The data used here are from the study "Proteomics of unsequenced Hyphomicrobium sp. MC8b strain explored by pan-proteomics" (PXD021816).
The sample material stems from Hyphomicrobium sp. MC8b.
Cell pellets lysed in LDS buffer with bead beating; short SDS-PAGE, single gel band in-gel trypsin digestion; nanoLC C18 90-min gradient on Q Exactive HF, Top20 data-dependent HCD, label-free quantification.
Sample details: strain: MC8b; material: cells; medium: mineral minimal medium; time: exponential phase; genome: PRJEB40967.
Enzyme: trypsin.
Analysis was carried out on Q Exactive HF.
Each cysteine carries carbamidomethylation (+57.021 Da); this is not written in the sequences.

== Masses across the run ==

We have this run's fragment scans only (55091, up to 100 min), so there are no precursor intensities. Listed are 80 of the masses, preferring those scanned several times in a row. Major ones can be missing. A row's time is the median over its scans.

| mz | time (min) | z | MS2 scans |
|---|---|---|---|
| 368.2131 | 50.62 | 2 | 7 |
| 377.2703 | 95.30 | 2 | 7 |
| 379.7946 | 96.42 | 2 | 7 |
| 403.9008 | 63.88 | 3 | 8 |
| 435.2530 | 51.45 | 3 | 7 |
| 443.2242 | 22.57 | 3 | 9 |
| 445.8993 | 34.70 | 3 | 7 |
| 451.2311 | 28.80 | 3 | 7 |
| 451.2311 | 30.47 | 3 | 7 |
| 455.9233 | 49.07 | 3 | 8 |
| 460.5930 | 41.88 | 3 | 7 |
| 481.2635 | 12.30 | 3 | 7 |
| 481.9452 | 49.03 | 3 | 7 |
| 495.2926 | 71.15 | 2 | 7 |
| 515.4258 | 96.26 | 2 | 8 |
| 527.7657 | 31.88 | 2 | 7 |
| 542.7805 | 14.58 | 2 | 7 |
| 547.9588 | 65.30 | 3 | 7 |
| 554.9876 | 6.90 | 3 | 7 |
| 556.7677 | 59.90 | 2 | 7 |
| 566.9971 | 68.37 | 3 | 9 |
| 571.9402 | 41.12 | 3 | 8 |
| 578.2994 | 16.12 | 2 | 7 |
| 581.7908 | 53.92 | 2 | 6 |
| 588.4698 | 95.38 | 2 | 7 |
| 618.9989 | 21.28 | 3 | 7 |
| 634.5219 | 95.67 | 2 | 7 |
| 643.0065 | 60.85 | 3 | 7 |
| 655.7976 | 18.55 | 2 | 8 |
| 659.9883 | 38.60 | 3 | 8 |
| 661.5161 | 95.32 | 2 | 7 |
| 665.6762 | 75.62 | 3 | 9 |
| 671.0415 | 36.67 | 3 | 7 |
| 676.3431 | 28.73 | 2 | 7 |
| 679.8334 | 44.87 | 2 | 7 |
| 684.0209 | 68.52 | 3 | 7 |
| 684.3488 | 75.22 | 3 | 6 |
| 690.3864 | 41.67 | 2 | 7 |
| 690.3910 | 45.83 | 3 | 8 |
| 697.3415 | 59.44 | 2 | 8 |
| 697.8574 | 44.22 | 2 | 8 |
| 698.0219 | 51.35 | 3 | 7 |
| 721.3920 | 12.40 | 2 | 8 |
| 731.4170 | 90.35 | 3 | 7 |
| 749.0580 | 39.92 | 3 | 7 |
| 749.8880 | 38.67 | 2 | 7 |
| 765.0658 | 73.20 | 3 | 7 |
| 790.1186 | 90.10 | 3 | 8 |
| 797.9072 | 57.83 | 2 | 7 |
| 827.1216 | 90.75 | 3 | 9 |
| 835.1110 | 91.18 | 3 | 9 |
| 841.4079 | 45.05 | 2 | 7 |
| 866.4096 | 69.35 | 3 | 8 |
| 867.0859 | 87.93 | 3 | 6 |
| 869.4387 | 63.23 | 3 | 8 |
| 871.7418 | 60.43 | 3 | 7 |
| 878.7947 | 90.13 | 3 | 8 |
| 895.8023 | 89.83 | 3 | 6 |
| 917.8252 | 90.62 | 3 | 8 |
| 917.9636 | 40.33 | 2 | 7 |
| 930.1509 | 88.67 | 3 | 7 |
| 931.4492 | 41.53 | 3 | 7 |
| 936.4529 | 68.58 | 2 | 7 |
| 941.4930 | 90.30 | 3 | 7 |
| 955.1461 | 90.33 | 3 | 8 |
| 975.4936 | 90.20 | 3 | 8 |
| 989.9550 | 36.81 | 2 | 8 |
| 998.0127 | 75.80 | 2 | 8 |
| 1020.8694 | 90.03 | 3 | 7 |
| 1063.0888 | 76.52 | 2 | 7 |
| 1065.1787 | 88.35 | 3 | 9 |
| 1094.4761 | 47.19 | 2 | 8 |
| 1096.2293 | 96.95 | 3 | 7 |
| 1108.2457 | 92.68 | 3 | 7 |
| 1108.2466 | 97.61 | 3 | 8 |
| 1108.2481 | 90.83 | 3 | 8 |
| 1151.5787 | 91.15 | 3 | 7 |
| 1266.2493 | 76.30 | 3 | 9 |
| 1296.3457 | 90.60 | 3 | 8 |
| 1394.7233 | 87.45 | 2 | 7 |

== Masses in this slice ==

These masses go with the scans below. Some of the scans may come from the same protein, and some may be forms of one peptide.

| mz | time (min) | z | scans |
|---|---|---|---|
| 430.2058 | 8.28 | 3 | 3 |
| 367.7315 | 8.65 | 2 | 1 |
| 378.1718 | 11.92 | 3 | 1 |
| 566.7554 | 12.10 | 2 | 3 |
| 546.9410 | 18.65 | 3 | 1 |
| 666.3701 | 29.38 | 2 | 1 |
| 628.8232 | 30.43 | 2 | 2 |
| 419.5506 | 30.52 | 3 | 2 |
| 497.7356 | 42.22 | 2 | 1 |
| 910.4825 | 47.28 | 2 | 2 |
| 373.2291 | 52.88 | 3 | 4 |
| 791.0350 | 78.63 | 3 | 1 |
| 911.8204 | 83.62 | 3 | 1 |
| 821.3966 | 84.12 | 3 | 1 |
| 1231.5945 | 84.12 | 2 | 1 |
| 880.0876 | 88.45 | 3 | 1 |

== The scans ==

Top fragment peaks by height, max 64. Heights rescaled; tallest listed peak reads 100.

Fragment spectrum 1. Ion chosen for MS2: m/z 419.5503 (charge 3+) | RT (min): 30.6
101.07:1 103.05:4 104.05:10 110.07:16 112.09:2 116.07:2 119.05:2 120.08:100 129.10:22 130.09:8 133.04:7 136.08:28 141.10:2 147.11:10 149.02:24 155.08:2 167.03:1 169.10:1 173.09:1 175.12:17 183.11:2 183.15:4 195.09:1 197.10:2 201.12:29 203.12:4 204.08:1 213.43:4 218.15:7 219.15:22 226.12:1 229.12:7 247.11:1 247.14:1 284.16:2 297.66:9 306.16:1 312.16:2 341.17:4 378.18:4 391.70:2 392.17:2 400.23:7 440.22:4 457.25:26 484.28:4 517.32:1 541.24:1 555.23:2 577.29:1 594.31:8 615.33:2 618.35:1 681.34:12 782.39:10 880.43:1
Best hit: FVDLTSHGPQR
Reliability: near certain, 99%
Protein: Dihydroorotase (SAMN04488557_2139, A0A1I7NGT0, Hyphomicrobium facile)
Marked peaks:
- y1, 175.12
- y3, 400.23
- y4, 457.25
- y5, 594.31
- y5²⁺, 297.66
- y6, 681.34
- y6²⁺, 341.17
- y7, 782.39
- y7²⁺, 391.70
- b2, 247.14
- y4-NH3, 440.22
- y5-NH3, 577.29
- a2, 219.15
- internal-GP, 155.08
- internal-HG, 195.09
- internal-DL-CO, 201.12
- internal-PQ, 226.12
- internal-DL, 229.12
- imm Q, 101.07
- imm H, 110.07
- imm R-NH3, 112.09
- imm F, 120.08

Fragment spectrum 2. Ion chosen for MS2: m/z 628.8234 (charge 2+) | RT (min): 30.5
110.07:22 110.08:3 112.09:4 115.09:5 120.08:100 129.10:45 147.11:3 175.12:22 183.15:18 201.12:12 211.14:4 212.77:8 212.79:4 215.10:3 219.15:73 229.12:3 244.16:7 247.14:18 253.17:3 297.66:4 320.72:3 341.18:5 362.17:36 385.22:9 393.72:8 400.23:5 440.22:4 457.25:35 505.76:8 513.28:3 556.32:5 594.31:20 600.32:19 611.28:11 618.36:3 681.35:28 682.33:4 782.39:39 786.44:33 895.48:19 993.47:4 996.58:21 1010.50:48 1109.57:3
The same neutral mass as scan 1, at another charge and at about the same time. The peaks in common include that scan's y1, y3, y4, y5, y5²⁺, y6, y6²⁺ and y7.
Best hit: FVDLTSHGPQR
Reliability: near certain, 99%
Protein: Dihydroorotase (SAMN04488557_2139, A0A1I7NGT0, Hyphomicrobium facile)
Marked peaks:
- y1, 175.12
- y3, 400.23
- y4, 457.25
- y5, 594.31
- y5²⁺, 297.66
- y6, 681.35
- y6²⁺, 341.18
- y7, 782.39
- y8, 895.48
- y9, 1010.50
- y9²⁺, 505.76
- y10, 1109.57
- b2, 247.14
- b3, 362.17
- y4-NH3, 440.22
- y9-NH3, 993.47
- a2, 219.15
- internal-DL-CO, 201.12
- internal-DL, 229.12
- imm H, 110.07
- imm R-NH3, 112.09
- imm F, 120.08

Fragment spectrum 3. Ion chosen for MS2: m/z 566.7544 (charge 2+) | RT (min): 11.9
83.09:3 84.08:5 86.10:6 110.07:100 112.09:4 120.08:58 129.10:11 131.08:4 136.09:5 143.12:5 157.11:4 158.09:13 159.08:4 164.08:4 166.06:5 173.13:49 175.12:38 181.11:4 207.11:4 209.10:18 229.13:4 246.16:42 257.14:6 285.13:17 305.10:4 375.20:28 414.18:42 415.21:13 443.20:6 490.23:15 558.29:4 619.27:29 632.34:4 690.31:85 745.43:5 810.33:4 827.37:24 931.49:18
Best hit: ASFHAEDEAR
Reliability: near certain, 99%
Protein: Dihydroorotase (SAMN04488557_2139, A0A1I7NGT0, Hyphomicrobium facile)
Marked peaks:
- y1, 175.12
- y2, 246.16
- y3, 375.20
- y4, 490.23
- y5, 619.27
- y6, 690.31
- y7, 827.37
- y7²⁺, 414.18
- b2, 159.08
- b4, 443.20
- y1-H2O, 157.11
- y1-NH3, 158.09
- y2-NH3, 229.13
- y7-NH3, 810.33
- a2, 131.08
- a4, 415.21
- internal-HA-CO, 181.11
- internal-HA, 209.10
- internal-FH-CO, 257.14
- internal-FH, 285.13
- imm H, 110.07
- imm R-NH3, 112.09
- imm F, 120.08

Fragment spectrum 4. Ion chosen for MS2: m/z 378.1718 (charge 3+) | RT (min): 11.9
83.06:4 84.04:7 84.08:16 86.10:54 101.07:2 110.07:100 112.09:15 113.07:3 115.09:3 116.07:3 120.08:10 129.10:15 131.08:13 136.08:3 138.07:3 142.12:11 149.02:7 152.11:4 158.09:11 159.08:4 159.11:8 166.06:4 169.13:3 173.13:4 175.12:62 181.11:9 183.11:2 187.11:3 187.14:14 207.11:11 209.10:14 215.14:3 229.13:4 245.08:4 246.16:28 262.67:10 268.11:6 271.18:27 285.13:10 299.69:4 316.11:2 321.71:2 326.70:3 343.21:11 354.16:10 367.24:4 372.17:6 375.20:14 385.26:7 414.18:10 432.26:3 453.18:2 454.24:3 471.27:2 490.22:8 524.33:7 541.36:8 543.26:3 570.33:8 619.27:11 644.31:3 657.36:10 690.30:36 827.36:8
The same neutral mass as scan 3, in a different charge state and at about the same time. Recurring here: scan 3's y1, y2, y3, y4, y5, y6, y7 and y7²⁺.
Best hit: ASFHAEDEAR
Reliability: near certain, 99%
Protein: Dihydroorotase (SAMN04488557_2139, A0A1I7NGT0, Hyphomicrobium facile)
Marked peaks:
- y1, 175.12
- y2, 246.16
- y3, 375.20
- y4, 490.22
- y5, 619.27
- y6, 690.30
- y7, 827.36
- y7²⁺, 414.18
- b2, 159.08
- y1-NH3, 158.09
- y2-NH3, 229.13
- a2, 131.08
- precursor-H2O³⁺, 372.17
- internal-HA-CO, 181.11
- internal-HA, 209.10
- internal-ED, 245.08
- internal-FH, 285.13
- internal-AED, 316.11
- imm E-H2O, 84.04
- imm H, 110.07
- imm R-NH3, 112.09
- imm F, 120.08

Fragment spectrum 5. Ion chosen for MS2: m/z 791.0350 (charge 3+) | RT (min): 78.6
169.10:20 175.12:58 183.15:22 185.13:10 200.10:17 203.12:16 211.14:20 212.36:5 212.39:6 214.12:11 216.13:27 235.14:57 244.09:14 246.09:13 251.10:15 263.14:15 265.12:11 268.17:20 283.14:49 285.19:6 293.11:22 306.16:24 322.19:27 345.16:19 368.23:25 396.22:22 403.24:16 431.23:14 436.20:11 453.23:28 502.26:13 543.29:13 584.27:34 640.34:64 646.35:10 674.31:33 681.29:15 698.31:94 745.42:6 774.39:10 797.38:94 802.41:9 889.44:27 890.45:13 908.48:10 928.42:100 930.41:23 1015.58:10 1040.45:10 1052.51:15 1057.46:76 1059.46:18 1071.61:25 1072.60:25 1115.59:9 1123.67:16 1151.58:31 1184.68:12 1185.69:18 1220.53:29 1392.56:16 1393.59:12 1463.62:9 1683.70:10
Best hit: VYSKPLGYAGDYEMVNMMFR
Reliability: near certain, 99%
Protein: SAM-dependent methyltransferase (HYPDE_31533, N0BBV0, Hyphomicrobium denitrificans)
Marked peaks:
- y1, 175.12
- y2, 322.19
- y3, 453.23
- y4, 584.27
- y5, 698.31
- y6, 797.38
- y7, 928.42
- y8, 1057.46
- y9, 1220.53
- y11, 1392.56
- y12, 1463.62
- y14, 1683.70
- b2, 263.14
- b7, 745.42
- b8, 908.48
- b11, 1151.58
- y3-NH3, 436.20
- y5-NH3, 681.29
- a2, 235.14
- internal-PL-CO, 183.15
- internal-PL, 211.14
- internal-VN, 214.12
- internal-SK, 216.13
- internal-AGD, 244.09
- internal-NM, 246.09
- internal-YS, 251.10
- internal-YE-CO, 265.12
- internal-PLG, 268.17
- internal-YE, 293.11
- internal-PLGY, 431.23
- internal-PLGYA, 502.26

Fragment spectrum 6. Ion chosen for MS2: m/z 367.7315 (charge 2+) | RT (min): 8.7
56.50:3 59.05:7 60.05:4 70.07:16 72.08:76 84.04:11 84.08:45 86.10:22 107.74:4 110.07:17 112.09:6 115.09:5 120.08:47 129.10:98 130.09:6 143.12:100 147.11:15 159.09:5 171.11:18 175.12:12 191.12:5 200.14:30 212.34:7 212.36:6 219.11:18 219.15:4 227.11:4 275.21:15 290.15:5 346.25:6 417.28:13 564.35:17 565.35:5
Best hit: AVFAAKK
Reliability: very likely, 90%
Protein: Bifunctional purine biosynthesis protein PurH (purH, N0BII9, Hyphomicrobium denitrificans)
Marked peaks:
- y1, 147.11
- y2, 275.21
- y3, 346.25
- y4, 417.28
- y5, 564.35
- b2, 171.11
- y1-H2O, 129.10
- y1-NH3, 130.09
- a2, 143.12
- internal-FA-CO, 191.12
- internal-AK, 200.14
- internal-FA, 219.11
- internal-FAA, 290.15
- imm V, 72.08
- imm K-NH3, 84.08
- imm F, 120.08

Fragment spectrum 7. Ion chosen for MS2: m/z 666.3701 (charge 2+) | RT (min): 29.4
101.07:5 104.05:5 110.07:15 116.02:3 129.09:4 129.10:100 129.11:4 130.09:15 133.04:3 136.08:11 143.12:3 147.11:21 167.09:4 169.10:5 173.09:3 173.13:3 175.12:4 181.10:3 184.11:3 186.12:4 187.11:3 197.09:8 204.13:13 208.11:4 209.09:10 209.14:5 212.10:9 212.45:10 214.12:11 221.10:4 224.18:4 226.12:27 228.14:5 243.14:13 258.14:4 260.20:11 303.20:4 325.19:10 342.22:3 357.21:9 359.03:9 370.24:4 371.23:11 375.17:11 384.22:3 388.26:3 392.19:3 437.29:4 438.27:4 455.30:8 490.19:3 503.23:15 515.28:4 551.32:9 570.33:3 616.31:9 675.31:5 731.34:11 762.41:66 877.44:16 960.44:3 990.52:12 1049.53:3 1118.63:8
Best hit: VNKLDPNYQLK
Reliability: near certain, 99%
Protein: SAM-dependent methyltransferase (HYPDE_31533, N0BBV0, Hyphomicrobium denitrificans)
Marked peaks:
- y1, 147.11
- y2, 260.20
- y3, 388.26
- y4, 551.32
- y6, 762.41
- y7, 877.44
- y8, 990.52
- y9, 1118.63
- b2, 214.12
- b3, 342.22
- b4, 455.30
- b5, 570.33
- y1-H2O, 129.10
- y1-NH3, 130.09
- y3-H2O, 370.24
- y3-NH3, 371.23
- b2-NH3, 197.09
- b3-NH3, 325.19
- b4-H2O, 437.29
- b4-NH3, 438.27
- a2, 186.12
- internal-KLD, 357.21
- internal-PNY, 375.17
- internal-DPNY, 490.19
- internal-PNYQL, 616.31
- imm Q, 101.07
- imm Y, 136.08

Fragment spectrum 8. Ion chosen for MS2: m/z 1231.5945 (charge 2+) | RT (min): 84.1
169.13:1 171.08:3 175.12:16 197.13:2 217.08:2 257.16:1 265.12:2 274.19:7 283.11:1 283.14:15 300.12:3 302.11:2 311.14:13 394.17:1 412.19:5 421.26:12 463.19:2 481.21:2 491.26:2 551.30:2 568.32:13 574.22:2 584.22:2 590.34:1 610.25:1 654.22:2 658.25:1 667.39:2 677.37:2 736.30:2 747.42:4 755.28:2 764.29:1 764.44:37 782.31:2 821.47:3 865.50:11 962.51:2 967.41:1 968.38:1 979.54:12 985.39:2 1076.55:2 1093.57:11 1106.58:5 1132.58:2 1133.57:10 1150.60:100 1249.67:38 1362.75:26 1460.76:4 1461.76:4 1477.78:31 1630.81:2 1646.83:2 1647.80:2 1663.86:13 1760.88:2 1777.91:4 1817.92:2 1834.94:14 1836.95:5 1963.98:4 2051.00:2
Best hit: FYTSEGNWDLVGNNTPVFFVR
Reliability: near certain, 99%
Marked peaks:
- y1, 175.12
- y2, 274.19
- y3, 421.26
- y4, 568.32
- y5, 667.39
- y6, 764.44
- y7, 865.50
- y8, 979.54
- y9, 1093.57
- y10, 1150.60
- y11, 1249.67
- y12, 1362.75
- y13, 1477.78
- y14, 1663.86
- y15, 1777.91
- y16, 1834.94
- y17, 1963.98
- y18, 2051.00
- b2, 311.14
- b3, 412.19
- y2-NH3, 257.16
- y4-NH3, 551.30
- y6-NH3, 747.42
- y8-NH3, 962.51
- y9-NH3, 1076.55
- y10-H2O, 1132.58
- y10-NH3, 1133.57
- y13-NH3, 1460.76
- y14-NH3, 1646.83
- y15-NH3, 1760.88
- y16-NH3, 1817.92
- b3-H2O, 394.17
- b4-H2O, 481.21
- b5-H2O, 610.25
- b7-NH3, 782.31
- b8-H2O, 967.41
- b8-NH3, 968.38
- a2, 283.14
- internal-PV-CO, 169.13
- internal-PV, 197.13
- internal-SE, 217.08
- internal-YT, 265.12
- internal-WD, 302.11
- internal-PVFF, 491.26
- internal-PVFFV, 590.34
- y13-NH3 M+1, 1461.76

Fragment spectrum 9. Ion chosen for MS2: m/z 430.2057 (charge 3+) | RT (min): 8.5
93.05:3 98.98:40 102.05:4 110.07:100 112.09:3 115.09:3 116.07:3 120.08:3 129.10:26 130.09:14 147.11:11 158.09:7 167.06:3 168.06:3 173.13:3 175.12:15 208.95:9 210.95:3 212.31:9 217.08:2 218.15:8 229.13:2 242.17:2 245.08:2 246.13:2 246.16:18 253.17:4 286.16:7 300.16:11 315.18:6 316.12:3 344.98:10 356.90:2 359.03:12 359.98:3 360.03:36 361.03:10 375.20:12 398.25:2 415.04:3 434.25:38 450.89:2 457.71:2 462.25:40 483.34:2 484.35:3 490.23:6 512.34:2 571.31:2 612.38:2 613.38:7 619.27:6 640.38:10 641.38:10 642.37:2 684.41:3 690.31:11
Compared with scan 3, this peptide measures about 156.10 Da heavier. Recurring here: that scan's y1, y2, y3, y4, y5 and y6. Moved by the same mass: scan 3's b2 to 315.18 (b3 here).
Best hit: RASFHAEDEAR
Reliability: near certain, 99%
Protein: Dihydroorotase (SAMN04488557_2139, A0A1I7NGT0, Hyphomicrobium facile)
Marked peaks:
- y1, 175.12
- y2, 246.16
- y3, 375.20
- y4, 490.23
- y5, 619.27
- y6, 690.31
- b3, 315.18
- b3²⁺, 158.09
- b4, 462.25
- b5²⁺, 300.16
- b8²⁺, 457.71
- y2-NH3, 229.13
- a4, 434.25
- internal-ED-CO, 217.08
- internal-ED, 245.08
- internal-AED, 316.12
- imm E, 102.05
- imm H, 110.07
- imm R-NH3, 112.09
- imm F, 120.08

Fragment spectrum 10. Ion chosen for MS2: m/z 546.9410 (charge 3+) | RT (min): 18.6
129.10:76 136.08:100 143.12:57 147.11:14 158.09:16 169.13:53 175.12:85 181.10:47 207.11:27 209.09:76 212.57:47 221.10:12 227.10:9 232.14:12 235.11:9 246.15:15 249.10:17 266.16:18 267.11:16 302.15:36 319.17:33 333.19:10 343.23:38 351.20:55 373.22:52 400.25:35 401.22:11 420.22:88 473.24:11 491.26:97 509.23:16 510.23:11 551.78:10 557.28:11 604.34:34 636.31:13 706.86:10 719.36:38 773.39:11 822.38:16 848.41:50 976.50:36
Best hit: EPGLEHKEDLATGSR
Reliability: near certain, 99%
Protein: Dihydroorotase (SAMN04488557_2139, A0A1I7NGT0, Hyphomicrobium facile)
Marked peaks:
- y1, 175.12
- y3, 319.17
- y4, 420.22
- y5, 491.26
- y6, 604.34
- y7, 719.36
- y8, 848.41
- y9, 976.50
- y10²⁺, 557.28
- y13²⁺, 706.86
- b2, 227.10
- y1-NH3, 158.09
- y3-NH3, 302.15
- y5-H2O, 473.24
- b2-H2O, 209.09
- b7-H2O, 773.39
- b9-H2O²⁺, 509.23
- internal-EH-H2O, 249.10
- internal-HK, 266.16
- internal-EH, 267.11
- internal-HKED, 510.23

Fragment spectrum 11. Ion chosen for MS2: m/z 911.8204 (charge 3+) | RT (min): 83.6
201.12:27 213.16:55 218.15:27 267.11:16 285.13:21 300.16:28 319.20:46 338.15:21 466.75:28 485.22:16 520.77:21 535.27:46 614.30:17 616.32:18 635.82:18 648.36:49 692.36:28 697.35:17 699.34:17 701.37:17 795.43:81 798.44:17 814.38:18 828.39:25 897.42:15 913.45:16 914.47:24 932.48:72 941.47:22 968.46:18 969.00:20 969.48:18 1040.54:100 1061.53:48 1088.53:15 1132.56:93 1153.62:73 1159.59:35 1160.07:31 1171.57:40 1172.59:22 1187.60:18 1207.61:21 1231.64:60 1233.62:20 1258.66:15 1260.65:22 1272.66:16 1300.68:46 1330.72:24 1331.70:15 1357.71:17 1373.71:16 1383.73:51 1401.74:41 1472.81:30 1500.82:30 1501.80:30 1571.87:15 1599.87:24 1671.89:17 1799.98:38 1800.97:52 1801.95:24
Best hit: IVQ[Deamidated]GLQREDLFTVVAEHFLTDTAK as its M+2 isotope
Reliability: toss-up, 45%
Runners-up: IVQGLQ[Deamidated]REDLFTVVAEHFLTDTAK as its M+2 isotope, toss-up, 40%
Marked peaks (first sequence):
- y2, 218.15
- y3, 319.20
- y5, 535.27
- y6, 648.36
- y7, 795.43
- y8, 932.48
- y8²⁺, 466.75
- y9, 1061.53
- y10, 1132.56
- y11, 1231.64
- y11²⁺, 616.32
- b2, 213.16
- b9, 1040.54
- b9²⁺, 520.77
- b10, 1153.62
- b11, 1300.68
- b12, 1401.74
- b12²⁺, 701.37
- b13, 1500.82
- b14, 1599.87
- y2-NH3, 201.12
- y8-H2O, 914.47
- b12-H2O, 1383.73
- b12-H2O²⁺, 692.36
- a13, 1472.81
- internal-EH, 267.11
- internal-HF, 285.13
- internal-Q[Deamidated]GL, 300.16
- internal-AEH, 338.15
- internal-AEHF, 485.22

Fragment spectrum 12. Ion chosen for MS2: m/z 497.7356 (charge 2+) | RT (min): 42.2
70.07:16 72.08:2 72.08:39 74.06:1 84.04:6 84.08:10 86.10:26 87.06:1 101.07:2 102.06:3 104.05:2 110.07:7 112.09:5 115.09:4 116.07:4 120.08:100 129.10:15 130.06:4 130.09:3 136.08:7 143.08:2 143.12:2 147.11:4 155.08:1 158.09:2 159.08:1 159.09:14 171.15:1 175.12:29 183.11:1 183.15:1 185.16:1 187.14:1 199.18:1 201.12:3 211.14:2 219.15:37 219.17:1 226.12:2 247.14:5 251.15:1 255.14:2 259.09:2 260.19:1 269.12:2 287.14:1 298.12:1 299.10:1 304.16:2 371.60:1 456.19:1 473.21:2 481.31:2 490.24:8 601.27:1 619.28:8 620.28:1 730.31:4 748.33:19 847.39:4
Best hit: FVEEWER
Reliability: near certain, 99%
Protein: SAM-dependent methyltransferase (HYPDE_31533, N0BBV0, Hyphomicrobium denitrificans)
Marked peaks:
- y1, 175.12
- y2, 304.16
- y3, 490.24
- y4, 619.28
- y5, 748.33
- y6, 847.39
- b2, 247.14
- y1-NH3, 158.09
- y2-NH3, 287.14
- y3-NH3, 473.21
- y4-H2O, 601.27
- y5-H2O, 730.31
- a2, 219.15
- internal-EE, 259.09
- imm V, 72.08
- imm E-H2O, 84.04
- imm E, 102.06
- imm R-NH3, 112.09
- imm F, 120.08
- imm W, 159.09

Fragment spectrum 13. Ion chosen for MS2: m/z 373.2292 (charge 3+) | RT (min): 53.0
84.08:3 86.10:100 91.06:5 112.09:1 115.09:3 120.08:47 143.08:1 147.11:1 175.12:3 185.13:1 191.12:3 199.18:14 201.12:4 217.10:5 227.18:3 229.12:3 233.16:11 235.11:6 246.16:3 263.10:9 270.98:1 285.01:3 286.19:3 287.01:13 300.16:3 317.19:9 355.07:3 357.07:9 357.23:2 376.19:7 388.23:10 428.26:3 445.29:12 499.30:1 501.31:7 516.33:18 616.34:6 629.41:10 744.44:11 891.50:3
Best hit: ILFDLAAARK
Reliability: near certain, 99%
Marked peaks:
- y1, 147.11
- y4, 445.29
- y5, 516.33
- y6, 629.41
- y8, 891.50
- b2, 227.18
- b7, 744.44
- y2-NH3, 286.19
- y3-NH3, 357.23
- y4-NH3, 428.26
- y5-NH3, 499.30
- a2, 199.18
- internal-AA-CO, 115.09
- internal-AA, 143.08
- internal-LA, 185.13
- internal-DL-CO, 201.12
- internal-DL, 229.12
- internal-FD-CO, 235.11
- internal-FD, 263.10
- internal-DLA, 300.16
- internal-LFD, 376.19
- imm K-NH3, 84.08
- imm L/I, 86.10
- imm R-NH3, 112.09
- imm F, 120.08

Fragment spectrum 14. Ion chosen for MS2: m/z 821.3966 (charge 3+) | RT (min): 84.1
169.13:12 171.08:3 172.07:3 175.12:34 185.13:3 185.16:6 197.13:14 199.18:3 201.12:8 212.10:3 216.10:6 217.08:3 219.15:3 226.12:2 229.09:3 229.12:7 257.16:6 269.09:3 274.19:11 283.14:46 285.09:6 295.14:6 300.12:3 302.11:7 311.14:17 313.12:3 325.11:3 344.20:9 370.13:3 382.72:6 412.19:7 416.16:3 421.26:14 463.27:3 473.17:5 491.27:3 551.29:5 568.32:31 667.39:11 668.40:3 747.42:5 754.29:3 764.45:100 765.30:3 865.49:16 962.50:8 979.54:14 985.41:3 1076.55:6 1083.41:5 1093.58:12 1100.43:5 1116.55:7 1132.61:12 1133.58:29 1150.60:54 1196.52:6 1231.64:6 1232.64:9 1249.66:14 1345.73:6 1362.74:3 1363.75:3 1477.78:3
Same neutral mass as scan 8, in a different charge state and at about the same time. Shared peaks include scan 8's y6, y7, y8, y9, y10, y11, y12 and y13.
Best hit: FYTSEGNWDLVGNNTPVFFVR
Reliability: near certain, 99%
Marked peaks:
- y1, 175.12
- y2, 274.19
- y3, 421.26
- y4, 568.32
- y5, 667.39
- y6, 764.45
- y6²⁺, 382.72
- y7, 865.49
- y8, 979.54
- y9, 1093.58
- y10, 1150.60
- y11, 1249.66
- y12, 1362.74
- y13, 1477.78
- b2, 311.14
- b3, 412.19
- b8, 985.41
- b9, 1100.43
- y2-NH3, 257.16
- y4-NH3, 551.29
- y6-NH3, 747.42
- y8-NH3, 962.50
- y9-NH3, 1076.55
- y10-H2O, 1132.61
- y10-NH3, 1133.58
- y11-H2O, 1231.64
- y11-NH3, 1232.64
- y12-NH3, 1345.73
- b9-NH3, 1083.41
- a2, 283.14
- internal-PV-CO, 169.13
- internal-GN, 172.07
- internal-PV, 197.13
- internal-DL-CO, 201.12
- internal-NT, 216.10
- internal-SE, 217.08
- internal-NN, 229.09
- internal-DL, 229.12
- internal-FF, 295.14
- internal-WD, 302.11
- internal-PVF, 344.20
- internal-NWD, 416.16
- internal-PVFF, 491.27
- y12 M+1, 1363.75

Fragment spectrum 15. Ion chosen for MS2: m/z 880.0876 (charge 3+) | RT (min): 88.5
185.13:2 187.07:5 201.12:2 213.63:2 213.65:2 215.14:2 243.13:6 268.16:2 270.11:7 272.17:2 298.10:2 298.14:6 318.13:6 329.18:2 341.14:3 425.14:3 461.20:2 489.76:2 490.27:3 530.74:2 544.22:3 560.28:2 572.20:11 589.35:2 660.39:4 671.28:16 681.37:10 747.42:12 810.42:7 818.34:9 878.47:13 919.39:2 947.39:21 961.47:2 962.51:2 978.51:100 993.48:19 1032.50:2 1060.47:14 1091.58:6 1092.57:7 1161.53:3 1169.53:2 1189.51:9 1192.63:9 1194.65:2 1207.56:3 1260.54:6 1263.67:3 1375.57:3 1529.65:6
Best hit: DDGHFVFELEADATIPAEYVLMR
Reliability: near certain, 99%
Protein: Squalene-hopene/tetraprenyl-beta-curcumene cyclase (SAMN04488557_2543, A0A1I7NKX1, Hyphomicrobium facile)
Marked peaks:
- y5, 681.37
- y6, 810.42
- y8, 978.51
- y8²⁺, 489.76
- y9, 1091.58
- y10, 1192.63
- y11, 1263.67
- b4, 425.14
- b5, 572.20
- b6, 671.28
- b7, 818.34
- b8, 947.39
- b9, 1060.47
- b9²⁺, 530.74
- b10, 1189.51
- b11, 1260.54
- b12, 1375.57
- y8-NH3, 961.47
- b14-H2O, 1529.65
- a5, 544.22
- a8, 919.39
- internal-AD, 187.07
- internal-TI, 215.14
- internal-EL, 243.13
- internal-PAE, 298.14
- internal-PAEY, 461.20

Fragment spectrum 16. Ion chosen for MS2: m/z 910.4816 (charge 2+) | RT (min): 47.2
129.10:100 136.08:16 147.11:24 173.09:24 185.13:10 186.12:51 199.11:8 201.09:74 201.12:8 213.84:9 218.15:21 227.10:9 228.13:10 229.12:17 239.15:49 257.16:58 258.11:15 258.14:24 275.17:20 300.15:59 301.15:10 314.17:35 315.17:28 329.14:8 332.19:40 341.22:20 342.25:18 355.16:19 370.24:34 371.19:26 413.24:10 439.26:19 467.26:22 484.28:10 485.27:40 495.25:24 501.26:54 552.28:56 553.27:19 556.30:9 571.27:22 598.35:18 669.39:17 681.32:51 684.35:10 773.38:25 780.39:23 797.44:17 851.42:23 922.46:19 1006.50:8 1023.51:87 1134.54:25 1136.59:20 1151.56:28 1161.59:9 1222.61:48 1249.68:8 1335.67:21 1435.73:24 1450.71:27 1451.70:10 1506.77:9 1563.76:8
Best hit: GKALDLAQTAAVEGYNAK
Reliability: near certain, 99%
Marked peaks:
- y1, 147.11
- y2, 218.15
- y3, 332.19
- y4, 495.25
- y5, 552.28
- y6, 681.32
- y7, 780.39
- y8, 851.42
- y9, 922.46
- y10, 1023.51
- y11, 1151.56
- y12, 1222.61
- y13, 1335.67
- y14, 1450.71
- b2, 186.12
- b3, 257.16
- b4, 370.24
- b5, 485.27
- b6, 598.35
- b7, 669.39
- b8, 797.44
- y1-H2O, 129.10
- y2-NH3, 201.12
- y3-NH3, 315.17
- y11-NH3, 1134.54
- b3-H2O, 239.15
- b5-H2O, 467.26
- a4, 342.25
- internal-TA, 173.09
- internal-AL, 185.13
- internal-LD, 229.12
- internal-ALD, 300.15
- internal-AAVE, 371.19
- internal-ALDL, 413.24
- imm Y, 136.08
Another precursor seems to contribute: AEIAGELILHNGTPEQK, charge 2, m/z 910.48; its peaks: b2 201.09, y2 275.17, b3 314.17, y4 501.26, b6 571.27, b7 684.35, y7 773.38

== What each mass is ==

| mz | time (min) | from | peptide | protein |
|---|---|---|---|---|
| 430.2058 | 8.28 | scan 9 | RASFHAEDEAR | Dihydroorotase (A0A1I7NGT0) |
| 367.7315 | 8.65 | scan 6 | AVFAAKK | purH |
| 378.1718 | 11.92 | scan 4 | ASFHAEDEAR | Dihydroorotase (A0A1I7NGT0) |
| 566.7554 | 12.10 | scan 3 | ASFHAEDEAR | Dihydroorotase (A0A1I7NGT0) |
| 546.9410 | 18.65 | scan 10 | EPGLEHKEDLATGSR | Dihydroorotase (A0A1I7NGT0) |
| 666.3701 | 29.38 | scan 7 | VNKLDPNYQLK | SAM-dependent methyltransferase (N0BBV0) |
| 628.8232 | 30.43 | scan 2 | FVDLTSHGPQR | Dihydroorotase (A0A1I7NGT0) |
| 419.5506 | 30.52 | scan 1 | FVDLTSHGPQR | Dihydroorotase (A0A1I7NGT0) |
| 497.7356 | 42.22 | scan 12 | FVEEWER | SAM-dependent methyltransferase (N0BBV0) |
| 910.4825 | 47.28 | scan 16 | GKALDLAQTAAVEGYNAK | - |
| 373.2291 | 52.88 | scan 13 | ILFDLAAARK | - |
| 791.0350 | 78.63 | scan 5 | VYSKPLGYAGDYEMVNMMFR | SAM-dependent methyltransferase (N0BBV0) |
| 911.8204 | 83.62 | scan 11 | IVQ[Deamidated]GLQREDLFTVVAEHFLTDTAK as its M+2 isotope (uncertain) | - |
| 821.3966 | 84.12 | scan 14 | FYTSEGNWDLVGNNTPVFFVR | - |
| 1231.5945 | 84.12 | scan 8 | FYTSEGNWDLVGNNTPVFFVR | - |
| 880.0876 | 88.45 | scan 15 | DDGHFVFELEADATIPAEYVLMR | Squalene-hopene/tetraprenyl-beta-curcumene cyclase (A0A1I7NKX1) |

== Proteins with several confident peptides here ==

- Scans 1, 2, 3, 4, 9 and 10: 4 peptides of Dihydroorotase (SAMN04488557_2139, A0A1I7NGT0, Hyphomicrobium facile). These scans cover residues 68-82, 178-188 and 350-360 of its 445 residues.
- Scans 5, 7 and 12: 3 peptides of SAM-dependent methyltransferase (HYPDE_31533, N0BBV0, Hyphomicrobium denitrificans). These scans cover residues 109-126 and 218-237 of its 465 residues.